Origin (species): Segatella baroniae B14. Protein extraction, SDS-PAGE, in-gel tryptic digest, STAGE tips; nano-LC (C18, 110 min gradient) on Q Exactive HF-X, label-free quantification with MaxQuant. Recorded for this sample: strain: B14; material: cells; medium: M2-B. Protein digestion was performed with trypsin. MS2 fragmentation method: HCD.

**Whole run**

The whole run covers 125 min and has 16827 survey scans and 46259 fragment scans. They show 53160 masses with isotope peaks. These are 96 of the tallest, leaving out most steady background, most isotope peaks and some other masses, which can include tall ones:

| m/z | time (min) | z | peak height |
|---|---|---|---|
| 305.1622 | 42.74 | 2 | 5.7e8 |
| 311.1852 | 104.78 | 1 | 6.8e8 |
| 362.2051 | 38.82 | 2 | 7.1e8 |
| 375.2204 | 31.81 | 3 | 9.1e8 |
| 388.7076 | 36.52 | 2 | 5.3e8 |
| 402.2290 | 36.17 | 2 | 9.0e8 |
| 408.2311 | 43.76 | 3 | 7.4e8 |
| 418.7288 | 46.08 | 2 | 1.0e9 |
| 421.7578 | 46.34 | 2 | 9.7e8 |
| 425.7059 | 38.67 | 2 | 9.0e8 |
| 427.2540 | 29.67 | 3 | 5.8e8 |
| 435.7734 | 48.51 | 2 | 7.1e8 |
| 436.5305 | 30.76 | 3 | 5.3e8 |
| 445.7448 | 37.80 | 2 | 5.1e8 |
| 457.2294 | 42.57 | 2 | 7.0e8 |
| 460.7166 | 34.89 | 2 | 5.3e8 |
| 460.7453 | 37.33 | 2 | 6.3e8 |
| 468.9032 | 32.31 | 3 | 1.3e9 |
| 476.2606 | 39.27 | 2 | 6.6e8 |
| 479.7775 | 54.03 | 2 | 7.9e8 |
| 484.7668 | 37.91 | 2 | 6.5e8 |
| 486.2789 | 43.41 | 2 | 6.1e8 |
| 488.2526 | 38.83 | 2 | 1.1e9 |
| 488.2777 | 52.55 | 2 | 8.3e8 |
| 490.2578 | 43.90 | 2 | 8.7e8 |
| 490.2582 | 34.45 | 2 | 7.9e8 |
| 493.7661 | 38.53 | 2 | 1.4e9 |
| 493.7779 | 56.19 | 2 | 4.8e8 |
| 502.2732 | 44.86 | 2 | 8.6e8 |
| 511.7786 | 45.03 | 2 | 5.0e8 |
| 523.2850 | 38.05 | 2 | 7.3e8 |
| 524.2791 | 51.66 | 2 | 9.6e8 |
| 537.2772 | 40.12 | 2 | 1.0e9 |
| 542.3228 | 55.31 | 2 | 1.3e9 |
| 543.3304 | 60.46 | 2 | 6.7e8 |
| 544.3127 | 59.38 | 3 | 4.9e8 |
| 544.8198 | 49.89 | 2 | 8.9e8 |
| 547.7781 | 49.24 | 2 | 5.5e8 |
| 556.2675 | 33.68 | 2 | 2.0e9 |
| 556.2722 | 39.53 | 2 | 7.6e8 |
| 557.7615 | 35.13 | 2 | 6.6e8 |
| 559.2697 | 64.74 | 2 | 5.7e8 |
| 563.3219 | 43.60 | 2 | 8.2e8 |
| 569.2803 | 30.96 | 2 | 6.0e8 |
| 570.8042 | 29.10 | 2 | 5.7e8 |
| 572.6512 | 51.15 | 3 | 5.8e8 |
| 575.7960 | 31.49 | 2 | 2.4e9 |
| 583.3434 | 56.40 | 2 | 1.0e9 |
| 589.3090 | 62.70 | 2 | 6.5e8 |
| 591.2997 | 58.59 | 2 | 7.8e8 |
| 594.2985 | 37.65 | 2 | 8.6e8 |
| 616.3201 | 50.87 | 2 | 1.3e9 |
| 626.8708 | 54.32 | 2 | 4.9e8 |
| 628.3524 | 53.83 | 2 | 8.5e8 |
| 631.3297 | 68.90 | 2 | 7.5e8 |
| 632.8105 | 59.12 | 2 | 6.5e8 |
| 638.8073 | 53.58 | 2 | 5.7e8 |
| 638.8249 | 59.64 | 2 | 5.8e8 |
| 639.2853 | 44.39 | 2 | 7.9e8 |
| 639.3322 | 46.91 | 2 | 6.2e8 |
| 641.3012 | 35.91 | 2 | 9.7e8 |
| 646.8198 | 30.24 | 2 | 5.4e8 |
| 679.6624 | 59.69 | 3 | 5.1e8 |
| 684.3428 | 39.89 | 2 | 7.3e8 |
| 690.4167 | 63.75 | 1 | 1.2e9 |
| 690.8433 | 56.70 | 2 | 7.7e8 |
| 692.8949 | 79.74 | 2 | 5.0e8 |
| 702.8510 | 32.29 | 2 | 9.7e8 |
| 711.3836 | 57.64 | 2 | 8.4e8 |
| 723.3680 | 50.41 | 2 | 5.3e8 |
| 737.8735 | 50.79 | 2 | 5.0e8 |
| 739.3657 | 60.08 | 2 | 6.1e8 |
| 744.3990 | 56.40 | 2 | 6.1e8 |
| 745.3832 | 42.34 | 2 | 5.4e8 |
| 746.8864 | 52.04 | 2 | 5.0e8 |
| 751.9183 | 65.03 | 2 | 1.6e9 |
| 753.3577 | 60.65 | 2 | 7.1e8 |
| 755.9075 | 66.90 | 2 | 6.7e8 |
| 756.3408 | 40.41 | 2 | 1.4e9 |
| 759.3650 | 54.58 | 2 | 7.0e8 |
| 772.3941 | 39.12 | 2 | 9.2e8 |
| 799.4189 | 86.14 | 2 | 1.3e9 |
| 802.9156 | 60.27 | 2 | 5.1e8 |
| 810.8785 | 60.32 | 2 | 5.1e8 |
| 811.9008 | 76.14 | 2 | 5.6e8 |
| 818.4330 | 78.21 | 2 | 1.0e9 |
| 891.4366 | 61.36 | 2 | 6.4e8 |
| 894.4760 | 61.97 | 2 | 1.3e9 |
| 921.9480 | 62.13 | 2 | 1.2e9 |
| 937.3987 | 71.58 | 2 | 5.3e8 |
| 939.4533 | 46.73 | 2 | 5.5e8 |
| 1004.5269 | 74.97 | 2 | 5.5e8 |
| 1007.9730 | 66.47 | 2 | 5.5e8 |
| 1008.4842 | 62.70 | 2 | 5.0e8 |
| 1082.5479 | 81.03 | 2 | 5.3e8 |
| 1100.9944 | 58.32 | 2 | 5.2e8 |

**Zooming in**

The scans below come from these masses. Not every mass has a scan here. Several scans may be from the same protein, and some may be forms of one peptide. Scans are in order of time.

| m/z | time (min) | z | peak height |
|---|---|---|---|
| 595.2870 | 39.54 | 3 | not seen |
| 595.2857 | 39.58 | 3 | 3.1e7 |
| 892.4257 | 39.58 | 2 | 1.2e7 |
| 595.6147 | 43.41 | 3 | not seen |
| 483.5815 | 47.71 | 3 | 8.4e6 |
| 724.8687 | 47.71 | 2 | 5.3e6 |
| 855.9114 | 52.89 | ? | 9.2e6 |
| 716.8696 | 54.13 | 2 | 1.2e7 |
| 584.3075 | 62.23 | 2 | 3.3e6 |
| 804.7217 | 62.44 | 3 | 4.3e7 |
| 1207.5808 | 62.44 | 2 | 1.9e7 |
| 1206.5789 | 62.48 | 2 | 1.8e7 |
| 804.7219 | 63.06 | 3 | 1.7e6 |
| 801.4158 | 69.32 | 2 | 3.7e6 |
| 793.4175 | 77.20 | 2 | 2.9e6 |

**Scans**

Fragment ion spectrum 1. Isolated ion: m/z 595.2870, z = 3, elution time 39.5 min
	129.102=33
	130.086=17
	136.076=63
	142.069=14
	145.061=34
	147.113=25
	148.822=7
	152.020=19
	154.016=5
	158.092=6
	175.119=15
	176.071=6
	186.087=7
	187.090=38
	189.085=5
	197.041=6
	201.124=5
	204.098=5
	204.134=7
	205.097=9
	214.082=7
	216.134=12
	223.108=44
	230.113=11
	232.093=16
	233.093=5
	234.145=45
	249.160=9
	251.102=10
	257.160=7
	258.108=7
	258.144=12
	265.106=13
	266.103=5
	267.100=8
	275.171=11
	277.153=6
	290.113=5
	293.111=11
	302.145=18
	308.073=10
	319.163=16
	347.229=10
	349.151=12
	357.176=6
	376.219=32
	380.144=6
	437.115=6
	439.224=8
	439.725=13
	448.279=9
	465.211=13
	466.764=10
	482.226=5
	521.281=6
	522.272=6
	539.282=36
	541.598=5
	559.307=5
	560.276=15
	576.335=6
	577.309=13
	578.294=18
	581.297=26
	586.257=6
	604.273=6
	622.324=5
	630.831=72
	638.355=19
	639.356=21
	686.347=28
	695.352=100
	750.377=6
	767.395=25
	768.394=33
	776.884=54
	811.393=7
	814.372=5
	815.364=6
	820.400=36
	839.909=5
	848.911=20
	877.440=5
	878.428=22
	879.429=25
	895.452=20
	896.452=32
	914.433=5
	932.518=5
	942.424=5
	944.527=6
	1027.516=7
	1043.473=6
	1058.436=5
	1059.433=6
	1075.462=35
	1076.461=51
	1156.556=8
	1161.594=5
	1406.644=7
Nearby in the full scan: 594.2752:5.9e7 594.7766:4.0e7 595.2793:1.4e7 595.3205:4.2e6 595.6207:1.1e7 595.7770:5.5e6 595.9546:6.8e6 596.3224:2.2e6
Fragment assignments: 695.352 y12 2+, 630.831 y11 2+, 136.076 imm(Y), 776.884 y13 2+, 234.145 y2, 820.400 y14 2+, 145.061 b2, 129.102 y1-H2O, 686.347 y12-H2O 2+, 581.297 y10 2+, 147.113 y1, 848.911 y15 2+, 130.086 y1-NH3, 232.093 b3, 216.134 y2-H2O, 347.229 y3, 466.764 y8 2+, 448.279 y4, 214.082 b3-H2O, 811.393 y14-H2O 2+, 380.144 int(SYE), 576.335 y5, 204.098 a3, 839.909 y15-H2O 2+, 932.518 y8, 1161.594 y10, 559.307 y5-NH3
Possible peptides:
- SGSYEVNDRAEQTLSK	secure
Source protein: OmpA family protein (PBR_0350, D8DY01, Segatella baroniae)

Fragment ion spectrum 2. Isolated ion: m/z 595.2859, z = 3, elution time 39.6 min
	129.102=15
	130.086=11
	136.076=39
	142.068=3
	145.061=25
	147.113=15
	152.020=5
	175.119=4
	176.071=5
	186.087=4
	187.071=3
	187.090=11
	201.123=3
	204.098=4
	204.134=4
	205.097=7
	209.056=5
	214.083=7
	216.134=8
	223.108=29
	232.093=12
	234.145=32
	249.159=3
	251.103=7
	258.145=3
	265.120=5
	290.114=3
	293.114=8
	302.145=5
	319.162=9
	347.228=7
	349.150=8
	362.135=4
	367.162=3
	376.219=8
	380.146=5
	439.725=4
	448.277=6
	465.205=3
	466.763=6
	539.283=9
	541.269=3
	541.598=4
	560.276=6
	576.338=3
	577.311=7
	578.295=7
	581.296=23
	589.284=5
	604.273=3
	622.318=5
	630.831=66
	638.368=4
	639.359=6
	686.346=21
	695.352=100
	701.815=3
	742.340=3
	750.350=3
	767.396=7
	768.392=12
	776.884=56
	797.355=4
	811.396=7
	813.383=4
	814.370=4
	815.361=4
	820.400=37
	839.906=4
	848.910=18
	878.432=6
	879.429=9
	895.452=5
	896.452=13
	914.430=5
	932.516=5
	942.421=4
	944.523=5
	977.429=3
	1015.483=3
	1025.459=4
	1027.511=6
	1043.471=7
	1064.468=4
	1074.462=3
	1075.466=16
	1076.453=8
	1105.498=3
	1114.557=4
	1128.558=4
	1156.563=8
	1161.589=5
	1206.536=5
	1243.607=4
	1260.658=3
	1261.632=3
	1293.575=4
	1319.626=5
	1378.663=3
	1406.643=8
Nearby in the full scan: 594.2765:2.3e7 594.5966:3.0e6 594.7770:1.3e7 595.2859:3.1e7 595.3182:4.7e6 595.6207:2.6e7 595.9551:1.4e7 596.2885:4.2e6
Same precursor as scan 1 and at about the same time. Shared peaks include that scan's y8 2+, y10, y10 2+, y11 2+, y12 2+, y13 2+, y14 2+ and y15 2+.
Fragment assignments: 695.352 y12 2+, 630.831 y11 2+, 776.884 y13 2+, 136.076 imm(Y), 820.400 y14 2+, 234.145 y2, 223.108 int(SY-CO), 145.061 b2, 581.296 y10 2+, 686.346 y12-H2O 2+, 848.910 y15 2+, 129.102 y1-H2O, 147.113 y1, 232.093 b3, 130.086 y1-NH3, 216.134 y2-H2O, 293.114 int(YE), 347.228 y3, 251.103 int(SY), 811.396 y14-H2O 2+, 214.083 b3-H2O, 448.277 y4, 466.763 y8 2+, 380.146 int(SYE), 932.516 y8, 622.318 y11-NH3 2+, 589.284 parent-H2O 3+, 1161.589 y10, 265.120 int(YE-CO), 362.135 int(SYE-H2O), 204.098 a3, 839.906 y15-H2O 2+, 201.123 int(LS), 576.338 y5, 1260.658 y11
Possible peptides:
- SGSYEVNDRAEQTLSK	secure
Source protein: OmpA family protein (PBR_0350, D8DY01, Segatella baroniae)

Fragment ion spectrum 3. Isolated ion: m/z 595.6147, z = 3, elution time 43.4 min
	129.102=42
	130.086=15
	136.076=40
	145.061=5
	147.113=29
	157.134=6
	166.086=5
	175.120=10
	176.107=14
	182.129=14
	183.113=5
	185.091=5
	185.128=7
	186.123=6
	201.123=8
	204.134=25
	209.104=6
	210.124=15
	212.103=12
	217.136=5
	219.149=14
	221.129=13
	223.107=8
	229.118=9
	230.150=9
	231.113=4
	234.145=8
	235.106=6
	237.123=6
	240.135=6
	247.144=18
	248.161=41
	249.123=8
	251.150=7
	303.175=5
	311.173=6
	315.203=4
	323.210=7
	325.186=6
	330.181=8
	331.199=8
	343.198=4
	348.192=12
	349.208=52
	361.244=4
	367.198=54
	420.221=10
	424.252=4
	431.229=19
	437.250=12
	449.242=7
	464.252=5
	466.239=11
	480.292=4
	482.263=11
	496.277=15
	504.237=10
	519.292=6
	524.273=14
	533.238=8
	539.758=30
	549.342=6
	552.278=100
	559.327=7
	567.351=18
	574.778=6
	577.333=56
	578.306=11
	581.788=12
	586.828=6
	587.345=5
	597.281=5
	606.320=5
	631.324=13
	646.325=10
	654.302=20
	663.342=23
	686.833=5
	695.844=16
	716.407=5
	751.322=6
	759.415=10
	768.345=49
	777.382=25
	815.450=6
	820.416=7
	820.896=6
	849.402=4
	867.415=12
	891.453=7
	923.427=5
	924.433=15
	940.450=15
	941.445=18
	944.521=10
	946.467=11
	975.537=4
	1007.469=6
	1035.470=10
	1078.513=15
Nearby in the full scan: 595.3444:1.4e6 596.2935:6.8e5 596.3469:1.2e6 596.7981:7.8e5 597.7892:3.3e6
Against scan 1, this peptide measures about 0.98 Da heavier. The peaks in common include scan 1's b2, y1 and y2. Moved by the same mass, divided by the ion's charge: scan 1's y10 2+ to 581.788, y11 2+ to 631.324, y12 2+ to 695.844, y13 2+ to 777.382, y14 2+ to 820.896.
Fragment assignments: 129.102 y1-H2O, 136.076 imm(Y), 147.113 y1, 777.382 y13 2+, 695.844 y12 2+, 130.086 y1-NH3, 524.273 y9 2+, 631.324 y11 2+, 581.788 y10 2+, 234.145 y2, 820.896 y14 2+, 686.833 y12-H2O 2+, 145.061 b2, 849.402 y15 2+
Possible peptides:
- SGSYEVN(deam)DRAEQTLSK	probable
Source protein: OmpA family protein (PBR_0350, D8DY01, Segatella baroniae)

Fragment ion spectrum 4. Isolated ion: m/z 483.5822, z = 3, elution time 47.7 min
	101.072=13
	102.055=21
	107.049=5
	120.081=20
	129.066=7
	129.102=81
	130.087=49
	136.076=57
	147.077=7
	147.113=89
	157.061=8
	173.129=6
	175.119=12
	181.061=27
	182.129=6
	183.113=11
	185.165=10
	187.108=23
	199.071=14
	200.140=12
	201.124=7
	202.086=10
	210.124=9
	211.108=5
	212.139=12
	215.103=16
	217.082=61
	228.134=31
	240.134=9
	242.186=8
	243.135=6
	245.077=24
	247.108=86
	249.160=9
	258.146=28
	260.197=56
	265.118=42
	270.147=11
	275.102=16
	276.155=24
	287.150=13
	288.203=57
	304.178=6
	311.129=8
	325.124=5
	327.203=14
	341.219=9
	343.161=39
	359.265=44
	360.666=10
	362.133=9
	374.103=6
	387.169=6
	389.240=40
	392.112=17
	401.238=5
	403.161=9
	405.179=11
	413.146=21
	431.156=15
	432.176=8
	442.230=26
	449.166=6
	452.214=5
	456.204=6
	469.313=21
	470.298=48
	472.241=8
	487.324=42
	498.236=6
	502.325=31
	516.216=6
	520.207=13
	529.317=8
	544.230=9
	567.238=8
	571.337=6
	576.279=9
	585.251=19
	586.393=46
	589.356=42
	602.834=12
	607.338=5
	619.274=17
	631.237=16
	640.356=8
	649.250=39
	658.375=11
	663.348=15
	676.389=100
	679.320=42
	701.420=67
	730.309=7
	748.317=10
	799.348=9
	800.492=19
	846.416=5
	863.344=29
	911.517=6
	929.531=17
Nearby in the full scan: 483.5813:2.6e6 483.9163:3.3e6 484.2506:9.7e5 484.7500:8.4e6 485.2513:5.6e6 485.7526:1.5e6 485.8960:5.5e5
Fragment assignments: 147.113 y1, 129.102 y1-H2O, 701.420 y6, 217.082 a2, 260.197 y2, 130.087 y1-NH3, 470.298 y4-NH3, 586.393 y5, 359.265 y3, 487.324 y4, 343.161 int(DVQ), 649.250 b5, 863.344 b7, 442.230 int(VDVQ), 245.077 b2, 102.055 imm(E), 469.313 y4-H2O, 800.492 y7, 585.251 b5-CH4SO, 392.112 b3, 929.531 y8, 631.237 b5-H2O, 327.203 int(VQV), 101.072 imm(Q), 520.207 b4, 602.834 y10 2+, 405.179 int(EM(ox)K), 748.317 b6, 341.219 int(QVL), 799.348 b7-CH4SO, 472.241 int(KEVD), 242.186 y2-H2O, 432.176 b7 2+, 529.317 y9 2+, 730.309 b6-H2O, 374.103 b3-H2O, 387.169 int(EM(ox)K-H2O), 911.517 y8-H2O
Possible peptides:
- DEM(ox)KEVDVQVLK	secure
Source protein: OmpA family protein (PBR_0350, D8DY01, Segatella baroniae)

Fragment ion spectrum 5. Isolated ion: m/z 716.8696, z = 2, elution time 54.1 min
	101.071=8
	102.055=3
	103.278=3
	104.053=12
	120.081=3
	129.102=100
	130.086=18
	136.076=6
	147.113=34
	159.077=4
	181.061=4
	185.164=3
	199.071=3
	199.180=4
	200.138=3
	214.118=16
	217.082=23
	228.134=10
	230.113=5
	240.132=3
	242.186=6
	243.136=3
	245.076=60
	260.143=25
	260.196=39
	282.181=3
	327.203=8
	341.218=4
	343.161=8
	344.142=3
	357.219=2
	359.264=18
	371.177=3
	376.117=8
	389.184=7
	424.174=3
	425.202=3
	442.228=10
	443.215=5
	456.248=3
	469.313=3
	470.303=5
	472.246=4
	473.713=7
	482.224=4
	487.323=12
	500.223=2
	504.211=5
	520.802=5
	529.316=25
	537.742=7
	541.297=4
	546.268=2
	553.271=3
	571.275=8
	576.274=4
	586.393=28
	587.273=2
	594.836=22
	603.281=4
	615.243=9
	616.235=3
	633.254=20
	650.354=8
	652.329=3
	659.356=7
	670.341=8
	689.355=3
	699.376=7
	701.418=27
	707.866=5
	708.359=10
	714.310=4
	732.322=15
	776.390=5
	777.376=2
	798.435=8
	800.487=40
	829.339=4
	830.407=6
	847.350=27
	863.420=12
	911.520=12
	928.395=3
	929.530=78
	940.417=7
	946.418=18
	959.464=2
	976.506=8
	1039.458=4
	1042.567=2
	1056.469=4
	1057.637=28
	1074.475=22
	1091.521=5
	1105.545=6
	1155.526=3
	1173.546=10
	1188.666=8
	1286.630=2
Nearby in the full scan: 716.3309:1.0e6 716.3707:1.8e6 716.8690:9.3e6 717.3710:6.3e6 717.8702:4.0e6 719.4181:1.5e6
Against scan 4, the neutral mass is about 16.00 Da lighter. Recurring here: that scan's y2, y3, y4, y5, y6, y7, y8 and y9 2+. Shifted by that mass: scan 4's b3 to 376.117, b4 to 504.211, b5 to 633.254, b6 to 732.322, b7 to 847.350.
Fragment assignments: 129.102 y1-H2O, 929.530 y8, 245.076 b2, 800.487 y7, 260.196 y2, 147.113 y1, 586.393 y5, 847.350 b7, 701.418 y6, 529.316 y9 2+, 260.143 int(MK), 217.082 a2, 594.836 y10 2+, 1074.475 b9, 633.254 b5, 359.264 y3, 946.418 b8, 130.086 y1-NH3, 732.322 b6, 104.053 imm(M), 911.520 y8-H2O, 487.323 y4, 442.228 int(VDVQ), 708.359 parent-NH3 2+, 228.134 int(VQ), 1173.546 b10, 615.243 b5-H2O, 376.117 b3, 650.354 y11-H2O 2+, 1188.666 y10, 101.071 imm(Q), 343.161 int(DVQ), 327.203 int(VQV), 659.356 y11 2+, 389.184 int(EMK), 537.742 b9 2+, 473.713 b8 2+, 242.186 y2-H2O, 707.866 parent-H2O 2+, 443.215 int(EVDV), 520.802 y9-NH3 2+, 504.211 b4, 829.339 b7-H2O, 341.218 int(QVL), 714.310 b6-H2O, 1056.469 b9-H2O, 200.138 int(VQ-CO), 344.142 int(EVD), 469.313 y4-H2O, 424.174 b7 2+, 102.055 imm(E), 371.177 int(EMK-H2O), 1155.526 b10-H2O, 1286.630 b11, 587.273 b10 2+
Possible peptides:
- DEMKEVDVQVLK	secure
Source protein: OmpA family protein (PBR_0350, D8DY01, Segatella baroniae)

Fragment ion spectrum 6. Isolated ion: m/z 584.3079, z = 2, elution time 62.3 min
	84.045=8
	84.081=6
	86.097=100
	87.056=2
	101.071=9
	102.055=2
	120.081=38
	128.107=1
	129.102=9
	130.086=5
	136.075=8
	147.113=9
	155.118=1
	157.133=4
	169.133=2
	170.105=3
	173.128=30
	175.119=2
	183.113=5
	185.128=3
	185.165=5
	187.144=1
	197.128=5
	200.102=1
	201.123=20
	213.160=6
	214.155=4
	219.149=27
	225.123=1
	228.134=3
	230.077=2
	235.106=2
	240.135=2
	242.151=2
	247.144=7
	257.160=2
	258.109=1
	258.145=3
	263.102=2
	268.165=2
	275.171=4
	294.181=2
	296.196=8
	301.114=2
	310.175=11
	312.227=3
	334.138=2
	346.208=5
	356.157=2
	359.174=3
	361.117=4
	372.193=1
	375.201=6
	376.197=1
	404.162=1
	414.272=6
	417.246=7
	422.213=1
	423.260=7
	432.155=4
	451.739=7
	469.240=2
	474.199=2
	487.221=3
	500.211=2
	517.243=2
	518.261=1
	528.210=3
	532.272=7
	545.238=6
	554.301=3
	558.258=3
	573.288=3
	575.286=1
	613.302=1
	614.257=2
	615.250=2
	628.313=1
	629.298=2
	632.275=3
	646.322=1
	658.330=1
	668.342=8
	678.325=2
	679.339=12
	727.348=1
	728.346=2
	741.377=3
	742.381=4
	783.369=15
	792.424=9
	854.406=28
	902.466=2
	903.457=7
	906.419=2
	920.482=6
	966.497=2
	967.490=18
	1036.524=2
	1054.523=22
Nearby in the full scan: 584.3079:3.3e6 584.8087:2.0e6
Fragment assignments: 86.097 imm(L/I), 173.128 a2, 854.406 y7, 1054.523 y9, 201.123 b2, 967.490 y8, 783.369 y6, 310.175 y2, 129.102 y1-H2O, 147.113 y1, 668.342 y5, 136.075 imm(Y), 296.196 b3-H2O, 423.260 y3, 84.081 imm(K-NH3), 130.086 y1-NH3, 183.113 b2-H2O, 361.117 int(DNM), 432.155 int(ADNM), 157.133 int(LA-CO), 185.128 int(LA), 359.174 int(NML), 554.301 y4, 301.114 int(ADN), 474.199 int(DNML), 87.056 imm(N), 230.077 int(DN), 727.348 b7-H2O
Possible peptides:
- ISLADNMLYK	secure
Source protein: OmpA family protein (PBR_0350, D8DY01, Segatella baroniae)

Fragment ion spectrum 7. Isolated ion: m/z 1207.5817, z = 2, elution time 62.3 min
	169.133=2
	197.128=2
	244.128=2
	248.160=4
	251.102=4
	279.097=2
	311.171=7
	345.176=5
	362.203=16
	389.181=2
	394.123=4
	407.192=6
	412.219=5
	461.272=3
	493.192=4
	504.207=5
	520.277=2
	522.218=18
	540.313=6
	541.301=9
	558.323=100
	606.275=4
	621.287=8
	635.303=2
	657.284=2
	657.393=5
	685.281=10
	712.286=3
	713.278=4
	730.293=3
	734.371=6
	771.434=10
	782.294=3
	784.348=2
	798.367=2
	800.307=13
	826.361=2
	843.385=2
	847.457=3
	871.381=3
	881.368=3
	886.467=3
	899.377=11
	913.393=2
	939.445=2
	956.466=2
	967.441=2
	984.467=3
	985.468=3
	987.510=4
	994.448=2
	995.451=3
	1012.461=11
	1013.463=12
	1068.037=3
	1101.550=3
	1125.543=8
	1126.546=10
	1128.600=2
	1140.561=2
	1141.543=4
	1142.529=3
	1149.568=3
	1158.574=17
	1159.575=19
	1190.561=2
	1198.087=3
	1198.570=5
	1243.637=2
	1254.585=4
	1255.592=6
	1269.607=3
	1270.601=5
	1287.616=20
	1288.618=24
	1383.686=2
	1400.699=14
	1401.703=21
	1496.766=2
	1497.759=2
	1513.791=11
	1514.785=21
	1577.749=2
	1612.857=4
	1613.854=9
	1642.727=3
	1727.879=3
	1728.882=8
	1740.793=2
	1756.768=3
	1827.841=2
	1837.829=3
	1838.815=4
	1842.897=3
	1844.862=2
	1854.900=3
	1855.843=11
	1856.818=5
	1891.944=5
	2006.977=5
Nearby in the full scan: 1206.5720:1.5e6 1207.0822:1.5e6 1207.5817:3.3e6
Fragment assignments: 558.323 y5, 1288.618 y12 isotope, 1514.785 y14 isotope, 1401.703 y13 isotope, 1287.616 y12, 1159.575 y11 isotope, 522.218 b4, 1158.574 y11, 362.203 y3, 1400.699 y13, 800.307 b6, 1013.463 b8 isotope, 1012.461 b8, 899.377 b7, 1513.791 y14, 771.434 y7, 1126.546 b9 isotope, 685.281 b5, 1613.854 y15 isotope, 541.301 y5-NH3, 1125.543 b9, 1728.882 y16 isotope, 311.171 int(NVP), 540.313 y5-H2O, 1255.592 b10 isotope, 407.192 b3, 1270.601 y12-H2O isotope, 412.219 int(PVNT), 504.207 b4-H2O, 657.393 y6, 345.176 y3-NH3, 493.192 int(DYDV), 1254.585 b10, 1141.543 y11-NH3, 987.510 y9, 1612.857 y15, 248.160 y2, 394.123 int(DYD), 251.102 a2, 1269.607 y12-H2O, 886.467 y8, 461.272 y4, 1727.879 y16, 782.294 b6-H2O, 1101.550 y10, 985.468 a8 isotope, 871.381 a7, 984.467 a8, 881.368 b7-H2O, 995.451 b8-H2O isotope, 1497.759 y14-NH3 isotope, 1496.766 y14-NH3, 657.284 a5, 389.181 b3-H2O, 994.448 b8-H2O, 1140.561 y11-H2O, 169.133 int(VP-CO), 197.128 int(VP), 244.128 int(KD), 279.097 b2, 635.303 y12-H2O 2+, 967.441 b17-H2O 2+
Possible peptides:
- DYKDYDVLIEGNTDNVPVNTK selected as M+2	probable
Source protein: OmpA family protein (PBR_0350, D8DY01, Segatella baroniae)

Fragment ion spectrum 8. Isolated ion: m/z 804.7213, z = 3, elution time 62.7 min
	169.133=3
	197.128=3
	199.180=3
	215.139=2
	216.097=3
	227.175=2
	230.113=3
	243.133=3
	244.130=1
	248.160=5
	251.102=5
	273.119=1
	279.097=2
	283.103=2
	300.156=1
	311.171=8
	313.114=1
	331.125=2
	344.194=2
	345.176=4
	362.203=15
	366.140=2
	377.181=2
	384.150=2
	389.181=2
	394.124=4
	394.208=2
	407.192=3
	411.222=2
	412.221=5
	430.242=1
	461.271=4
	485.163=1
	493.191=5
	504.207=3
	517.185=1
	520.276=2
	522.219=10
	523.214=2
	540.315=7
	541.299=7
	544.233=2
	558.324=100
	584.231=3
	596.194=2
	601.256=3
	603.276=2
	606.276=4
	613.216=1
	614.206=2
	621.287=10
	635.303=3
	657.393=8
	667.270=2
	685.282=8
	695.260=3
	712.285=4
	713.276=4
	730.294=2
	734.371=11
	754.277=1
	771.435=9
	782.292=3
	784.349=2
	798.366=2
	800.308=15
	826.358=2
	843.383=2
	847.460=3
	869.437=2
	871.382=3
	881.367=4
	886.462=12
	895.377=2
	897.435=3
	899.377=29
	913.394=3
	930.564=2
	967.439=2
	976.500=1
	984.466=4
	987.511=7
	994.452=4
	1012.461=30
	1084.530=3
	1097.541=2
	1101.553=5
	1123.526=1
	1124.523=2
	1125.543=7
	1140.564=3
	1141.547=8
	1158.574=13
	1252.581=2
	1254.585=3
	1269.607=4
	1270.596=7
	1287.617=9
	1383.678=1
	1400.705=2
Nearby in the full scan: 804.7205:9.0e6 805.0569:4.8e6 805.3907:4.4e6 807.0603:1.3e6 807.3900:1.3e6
Fragment assignments: 558.324 y5, 1012.461 b8, 899.377 b7, 362.203 y3, 800.308 b6, 1158.574 y11, 886.462 y8, 522.219 b4, 771.435 y7, 1287.617 y12, 311.171 int(NVP), 1141.547 y11-NH3, 657.393 y6, 685.282 b5, 1125.543 b9, 987.511 y9, 541.299 y5-NH3, 540.315 y5-H2O, 1270.596 y12-NH3, 412.221 int(PVNT), 1101.553 y10, 493.191 int(DYDV), 248.160 y2, 251.102 a2, 345.176 y3-NH3, 394.124 int(DYD), 984.466 a8, 994.452 b8-H2O, 1269.607 y12-H2O, 881.367 b7-H2O, 461.271 y4, 243.133 int(IE), 199.180 int(LI-CO), 216.097 int(NT), 635.303 y12-H2O 2+, 504.207 b4-H2O, 1140.564 y11-H2O, 1254.585 b10, 197.128 int(VP), 407.192 b3, 871.382 a7, 782.292 b6-H2O, 1084.530 y10-NH3, 169.133 int(VP-CO), 215.139 int(IE-CO), 344.194 y3-H2O, 331.125 int(NTD), 967.439 b17-H2O 2+, 1400.705 y13, 279.097 b2, 389.181 b3-H2O, 869.437 y8-NH3, 667.270 b5-H2O, 227.175 int(LI), 1124.523 b20-H2O 2+, 1383.678 y13-NH3, 300.156 int(IEG), 273.119 int(GNT), 313.114 int(NTD-H2O), 244.130 int(KD)
Possible peptides:
- DYKDYDVLIEGNTDNVPVNTK	secure
Source protein: OmpA family protein (PBR_0350, D8DY01, Segatella baroniae)

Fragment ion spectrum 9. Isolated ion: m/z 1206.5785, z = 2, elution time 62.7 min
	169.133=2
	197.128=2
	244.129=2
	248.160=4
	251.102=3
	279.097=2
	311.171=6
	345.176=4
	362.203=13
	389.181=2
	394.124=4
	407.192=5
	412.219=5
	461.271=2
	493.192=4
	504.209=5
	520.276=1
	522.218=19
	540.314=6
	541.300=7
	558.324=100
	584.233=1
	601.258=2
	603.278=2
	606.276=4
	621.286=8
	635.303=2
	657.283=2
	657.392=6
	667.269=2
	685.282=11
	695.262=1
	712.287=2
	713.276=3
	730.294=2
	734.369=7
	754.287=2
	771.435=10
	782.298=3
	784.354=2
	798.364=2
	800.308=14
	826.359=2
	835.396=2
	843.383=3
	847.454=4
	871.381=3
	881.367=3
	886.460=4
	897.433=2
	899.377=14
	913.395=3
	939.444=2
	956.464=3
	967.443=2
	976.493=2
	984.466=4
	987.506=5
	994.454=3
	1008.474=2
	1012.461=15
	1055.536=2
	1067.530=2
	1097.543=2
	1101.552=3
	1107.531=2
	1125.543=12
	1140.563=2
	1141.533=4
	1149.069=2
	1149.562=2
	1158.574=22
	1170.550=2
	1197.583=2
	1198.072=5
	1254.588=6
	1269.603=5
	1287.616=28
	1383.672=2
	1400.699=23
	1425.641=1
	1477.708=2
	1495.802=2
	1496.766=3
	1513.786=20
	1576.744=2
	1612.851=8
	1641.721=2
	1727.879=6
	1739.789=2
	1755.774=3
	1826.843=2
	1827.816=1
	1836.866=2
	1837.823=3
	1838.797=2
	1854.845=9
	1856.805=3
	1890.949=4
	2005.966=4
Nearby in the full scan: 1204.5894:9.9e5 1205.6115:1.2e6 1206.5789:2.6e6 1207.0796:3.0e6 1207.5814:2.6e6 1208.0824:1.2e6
Same neutral mass as scan 8, in a different charge state and at about the same time. The peaks in common include that scan's y6, y7, y8, y9, y10, y11, y12 and y13.
Fragment assignments: 558.324 y5, 1287.616 y12, 1400.699 y13, 1158.574 y11, 1513.786 y14, 522.218 b4, 1012.461 b8, 800.308 b6, 899.377 b7, 362.203 y3, 1125.543 b9, 685.282 b5, 771.435 y7, 1854.845 b16, 1612.851 y15, 541.300 y5-NH3, 1727.879 y16, 1254.588 b10, 540.314 y5-H2O, 311.171 int(NVP), 657.392 y6, 504.209 b4-H2O, 412.219 int(PVNT), 1269.603 y12-H2O, 1198.072 parent-NH3 2+, 407.192 b3, 987.506 y9, 2005.966 y18, 394.124 int(DYD), 1890.949 y17, 493.192 int(DYDV), 345.176 y3-NH3, 984.466 a8, 886.460 y8, 248.160 y2, 1101.552 y10, 1837.823 b16-NH3, 994.454 b8-H2O, 881.367 b7-H2O, 251.102 a2, 871.381 a7, 782.298 b6-H2O, 1755.774 b15, 1496.766 y14-NH3, 967.443 b17-H2O 2+, 635.303 y12-H2O 2+, 1149.562 y20 2+ isotope, 461.271 y4, 1383.672 y13-NH3, 389.181 b3-H2O, 657.283 a5, 1140.563 y11-H2O, 1067.530 y19 2+, 1641.721 b14, 1197.583 parent-H2O 2+, 1826.843 a16, 1107.531 b9-H2O, 197.128 int(VP), 244.129 int(KD), 1097.543 a9, 279.097 b2, 169.133 int(VP-CO), 667.269 b5-H2O, 1149.069 y20 2+, 1425.641 b12
Possible peptides:
- DYKDYDVLIEGNTDNVPVNTK	secure
Source protein: OmpA family protein (PBR_0350, D8DY01, Segatella baroniae)

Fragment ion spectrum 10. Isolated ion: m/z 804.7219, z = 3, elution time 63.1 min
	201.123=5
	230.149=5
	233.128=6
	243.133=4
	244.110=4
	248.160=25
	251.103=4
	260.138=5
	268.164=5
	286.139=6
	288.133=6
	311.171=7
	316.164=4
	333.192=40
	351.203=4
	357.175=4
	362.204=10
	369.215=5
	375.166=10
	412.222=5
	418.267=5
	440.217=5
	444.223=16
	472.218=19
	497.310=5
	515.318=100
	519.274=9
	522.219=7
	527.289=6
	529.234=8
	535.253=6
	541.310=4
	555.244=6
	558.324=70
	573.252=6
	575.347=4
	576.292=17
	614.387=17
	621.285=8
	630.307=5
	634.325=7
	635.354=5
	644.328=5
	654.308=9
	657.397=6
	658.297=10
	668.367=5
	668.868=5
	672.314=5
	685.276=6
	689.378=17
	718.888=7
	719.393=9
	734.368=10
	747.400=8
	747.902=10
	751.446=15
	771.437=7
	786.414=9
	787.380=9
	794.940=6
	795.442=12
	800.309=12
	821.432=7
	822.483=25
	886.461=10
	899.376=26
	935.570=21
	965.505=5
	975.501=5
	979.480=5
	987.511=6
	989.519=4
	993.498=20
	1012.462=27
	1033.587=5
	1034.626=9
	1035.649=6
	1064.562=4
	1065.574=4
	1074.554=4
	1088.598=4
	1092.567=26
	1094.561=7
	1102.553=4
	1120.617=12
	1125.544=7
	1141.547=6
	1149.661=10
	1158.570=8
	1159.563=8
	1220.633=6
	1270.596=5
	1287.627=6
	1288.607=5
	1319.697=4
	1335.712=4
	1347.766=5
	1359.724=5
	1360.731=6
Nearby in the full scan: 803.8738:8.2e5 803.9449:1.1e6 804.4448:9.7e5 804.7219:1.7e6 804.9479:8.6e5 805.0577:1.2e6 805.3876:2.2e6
Same neutral mass as scan 9, at another charge and at about the same time. Recurring here: scan 9's y3, y5, y6, y7, y8, y9, y11 and y12.
Fragment assignments: 558.324 y5, 1012.462 b8, 899.376 b7, 248.160 y2, 800.309 b6, 362.204 y3, 886.461 y8, 1159.563 y11 isotope, 1158.570 y11, 522.219 b4, 771.437 y7, 311.171 int(NVP), 1125.544 b9, 685.276 b5, 987.511 y9, 1287.627 y12, 657.397 y6, 1141.547 y11-NH3, 1270.596 y12-NH3, 412.222 int(PVNT), 230.149 y2-H2O, 251.103 a2
Possible peptides:
- DYKDYDVLIEGNTDNVPVNTK	secure
Source protein: OmpA family protein (PBR_0350, D8DY01, Segatella baroniae)
Likely also present: LGTGEDVLAHVPGITK (2+), giving 418.267 y4, 515.318 y5, 573.252 b6, 614.387 y6, 751.446 y7, 822.483 y8, 935.570 y9, 993.498 b10, 1092.567 b11, 1149.661 y11, 1359.724 b14

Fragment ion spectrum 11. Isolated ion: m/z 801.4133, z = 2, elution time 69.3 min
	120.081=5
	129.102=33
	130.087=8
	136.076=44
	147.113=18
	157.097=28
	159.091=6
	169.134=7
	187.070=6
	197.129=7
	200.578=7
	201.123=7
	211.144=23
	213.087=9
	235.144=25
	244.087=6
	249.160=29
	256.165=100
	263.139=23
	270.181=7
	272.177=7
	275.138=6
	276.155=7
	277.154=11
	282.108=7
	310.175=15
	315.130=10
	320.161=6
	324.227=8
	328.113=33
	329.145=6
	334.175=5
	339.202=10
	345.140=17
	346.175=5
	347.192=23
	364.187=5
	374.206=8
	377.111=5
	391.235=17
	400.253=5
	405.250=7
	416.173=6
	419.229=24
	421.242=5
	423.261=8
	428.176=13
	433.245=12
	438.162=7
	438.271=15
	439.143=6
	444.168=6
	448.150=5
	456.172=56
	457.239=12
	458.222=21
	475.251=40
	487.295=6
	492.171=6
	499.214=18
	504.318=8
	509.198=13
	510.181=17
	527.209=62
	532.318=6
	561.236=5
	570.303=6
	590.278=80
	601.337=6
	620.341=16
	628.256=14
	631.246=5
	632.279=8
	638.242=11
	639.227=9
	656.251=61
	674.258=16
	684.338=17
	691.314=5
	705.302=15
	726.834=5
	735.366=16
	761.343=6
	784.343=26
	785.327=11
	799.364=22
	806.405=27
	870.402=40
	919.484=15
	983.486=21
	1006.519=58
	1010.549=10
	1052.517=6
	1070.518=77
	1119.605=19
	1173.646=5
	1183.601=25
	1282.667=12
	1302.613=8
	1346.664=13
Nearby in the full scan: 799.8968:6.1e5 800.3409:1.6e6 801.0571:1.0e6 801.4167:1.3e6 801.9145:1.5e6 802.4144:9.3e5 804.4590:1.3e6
Relative to scan 6, this peptide measures about 434.21 Da heavier. Shared peaks include scan 6's y1, y2 and y3.
Fragment assignments: 256.165 b3, 1070.518 y9, 1006.519 y9-CH4SO, 136.076 imm(Y), 870.402 y7, 129.102 a2, 157.097 b2, 806.405 y7-CH4SO, 1183.601 y10, 419.229 b4, 799.364 y6, 983.486 y8, 1119.605 y10-CH4SO, 147.113 y1, 684.338 y5, 391.235 a4, 620.341 y5-CH4SO, 735.366 y6-CH4SO, 919.484 y8-CH4SO, 310.175 y2, 1346.664 y11, 1282.667 y11-CH4SO, 130.087 y1-NH3, 423.261 y3, 504.318 a5, 405.250 y3-H2O, 601.337 b6-H2O, 532.318 b5, 377.111 int(DNM(ox)), 364.187 int(YIS), 448.150 int(ADNM(ox)), 346.175 int(YIS-H2O)
Possible peptides:
- GVVYISLADNM(ox)LYK	secure
Source protein: OmpA family protein (PBR_0350, D8DY01, Segatella baroniae)

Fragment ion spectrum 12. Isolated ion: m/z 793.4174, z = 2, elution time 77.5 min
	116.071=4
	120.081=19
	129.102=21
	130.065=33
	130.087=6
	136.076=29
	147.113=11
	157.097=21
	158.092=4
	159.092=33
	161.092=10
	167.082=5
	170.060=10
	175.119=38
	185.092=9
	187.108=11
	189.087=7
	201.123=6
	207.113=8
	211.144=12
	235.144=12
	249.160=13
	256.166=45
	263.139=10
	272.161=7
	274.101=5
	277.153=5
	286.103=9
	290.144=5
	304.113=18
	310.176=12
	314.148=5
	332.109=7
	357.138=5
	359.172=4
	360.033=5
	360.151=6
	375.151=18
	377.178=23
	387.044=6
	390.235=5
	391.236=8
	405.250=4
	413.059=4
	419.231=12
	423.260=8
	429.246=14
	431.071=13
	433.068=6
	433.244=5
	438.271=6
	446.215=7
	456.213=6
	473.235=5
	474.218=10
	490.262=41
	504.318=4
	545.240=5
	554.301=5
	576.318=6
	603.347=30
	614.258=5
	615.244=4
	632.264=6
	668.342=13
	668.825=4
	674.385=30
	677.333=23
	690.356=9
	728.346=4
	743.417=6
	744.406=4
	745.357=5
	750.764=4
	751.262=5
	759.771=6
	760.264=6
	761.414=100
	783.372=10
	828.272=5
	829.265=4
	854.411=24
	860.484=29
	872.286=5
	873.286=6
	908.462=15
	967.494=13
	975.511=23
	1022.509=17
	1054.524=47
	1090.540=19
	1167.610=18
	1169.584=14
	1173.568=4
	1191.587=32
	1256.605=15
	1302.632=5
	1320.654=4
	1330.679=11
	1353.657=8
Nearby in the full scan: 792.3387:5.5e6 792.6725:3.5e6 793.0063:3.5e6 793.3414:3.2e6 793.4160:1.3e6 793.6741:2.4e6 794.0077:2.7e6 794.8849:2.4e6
Against scan 11, the neutral mass is about 15.99 Da lighter. Recurring here: that scan's b2, b3, b4, y1, y2 and y3. Shifted by that mass: scan 11's y5 to 668.342, y6 to 783.372, y7 to 854.411, y8 to 967.494, y9 to 1054.524.
Fragment assignments: 1054.524 y9, 256.166 b3, 136.076 imm(Y), 854.411 y7, 129.102 a2, 157.097 b2, 1167.610 y10, 668.342 y5, 967.494 y8, 419.231 b4, 310.176 y2, 147.113 y1, 1330.679 y11, 783.372 y6, 423.260 y3, 391.236 a4, 272.161 int(SLA), 130.087 y1-NH3, 554.301 y4, 405.250 y3-H2O, 359.172 int(NML)
Possible peptides:
- GVVYISLADNMLYK	secure
Source protein: OmpA family protein (PBR_0350, D8DY01, Segatella baroniae)
Likely also present: FSPSFNFANWGSVK (2+), giving 390.235 y4, 576.318 y5, 690.356 y6, 908.462 y8, 1022.509 y9, 1256.605 y11, 1353.657 y12

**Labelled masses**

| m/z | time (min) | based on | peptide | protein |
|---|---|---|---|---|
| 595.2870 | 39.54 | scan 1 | SGSYEVNDRAEQTLSK | OmpA family protein (D8DY01) |
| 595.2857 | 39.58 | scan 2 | SGSYEVNDRAEQTLSK | OmpA family protein (D8DY01) |
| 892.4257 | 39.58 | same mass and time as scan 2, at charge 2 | SGSYEVNDRAEQTLSK | OmpA family protein (D8DY01) |
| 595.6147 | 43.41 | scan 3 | SGSYEVN(deam)DRAEQTLSK | OmpA family protein (D8DY01) |
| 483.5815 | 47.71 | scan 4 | DEM(ox)KEVDVQVLK | OmpA family protein (D8DY01) |
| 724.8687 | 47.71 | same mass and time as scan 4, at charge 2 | DEM(ox)KEVDVQVLK | OmpA family protein (D8DY01) |
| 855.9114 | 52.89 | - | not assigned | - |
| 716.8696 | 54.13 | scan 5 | DEMKEVDVQVLK | OmpA family protein (D8DY01) |
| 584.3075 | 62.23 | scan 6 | ISLADNMLYK | OmpA family protein (D8DY01) |
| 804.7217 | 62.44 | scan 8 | DYKDYDVLIEGNTDNVPVNTK | OmpA family protein (D8DY01) |
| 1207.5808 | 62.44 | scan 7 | DYKDYDVLIEGNTDNVPVNTK selected as M+2 | OmpA family protein (D8DY01) |
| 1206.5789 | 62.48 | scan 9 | DYKDYDVLIEGNTDNVPVNTK | OmpA family protein (D8DY01) |
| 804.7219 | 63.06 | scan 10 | DYKDYDVLIEGNTDNVPVNTK | OmpA family protein (D8DY01) |
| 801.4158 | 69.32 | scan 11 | GVVYISLADNM(ox)LYK | OmpA family protein (D8DY01) |
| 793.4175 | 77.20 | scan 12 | GVVYISLADNMLYK | OmpA family protein (D8DY01) |

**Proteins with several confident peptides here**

- Scans 1, 2, 3, 4, 5, 6, 7, 8, 9, 10, 11 and 12: 5 peptides of OmpA family protein (PBR_0350, D8DY01, Segatella baroniae). These scans cover residues 132-173 and 180-200 of its 286 residues.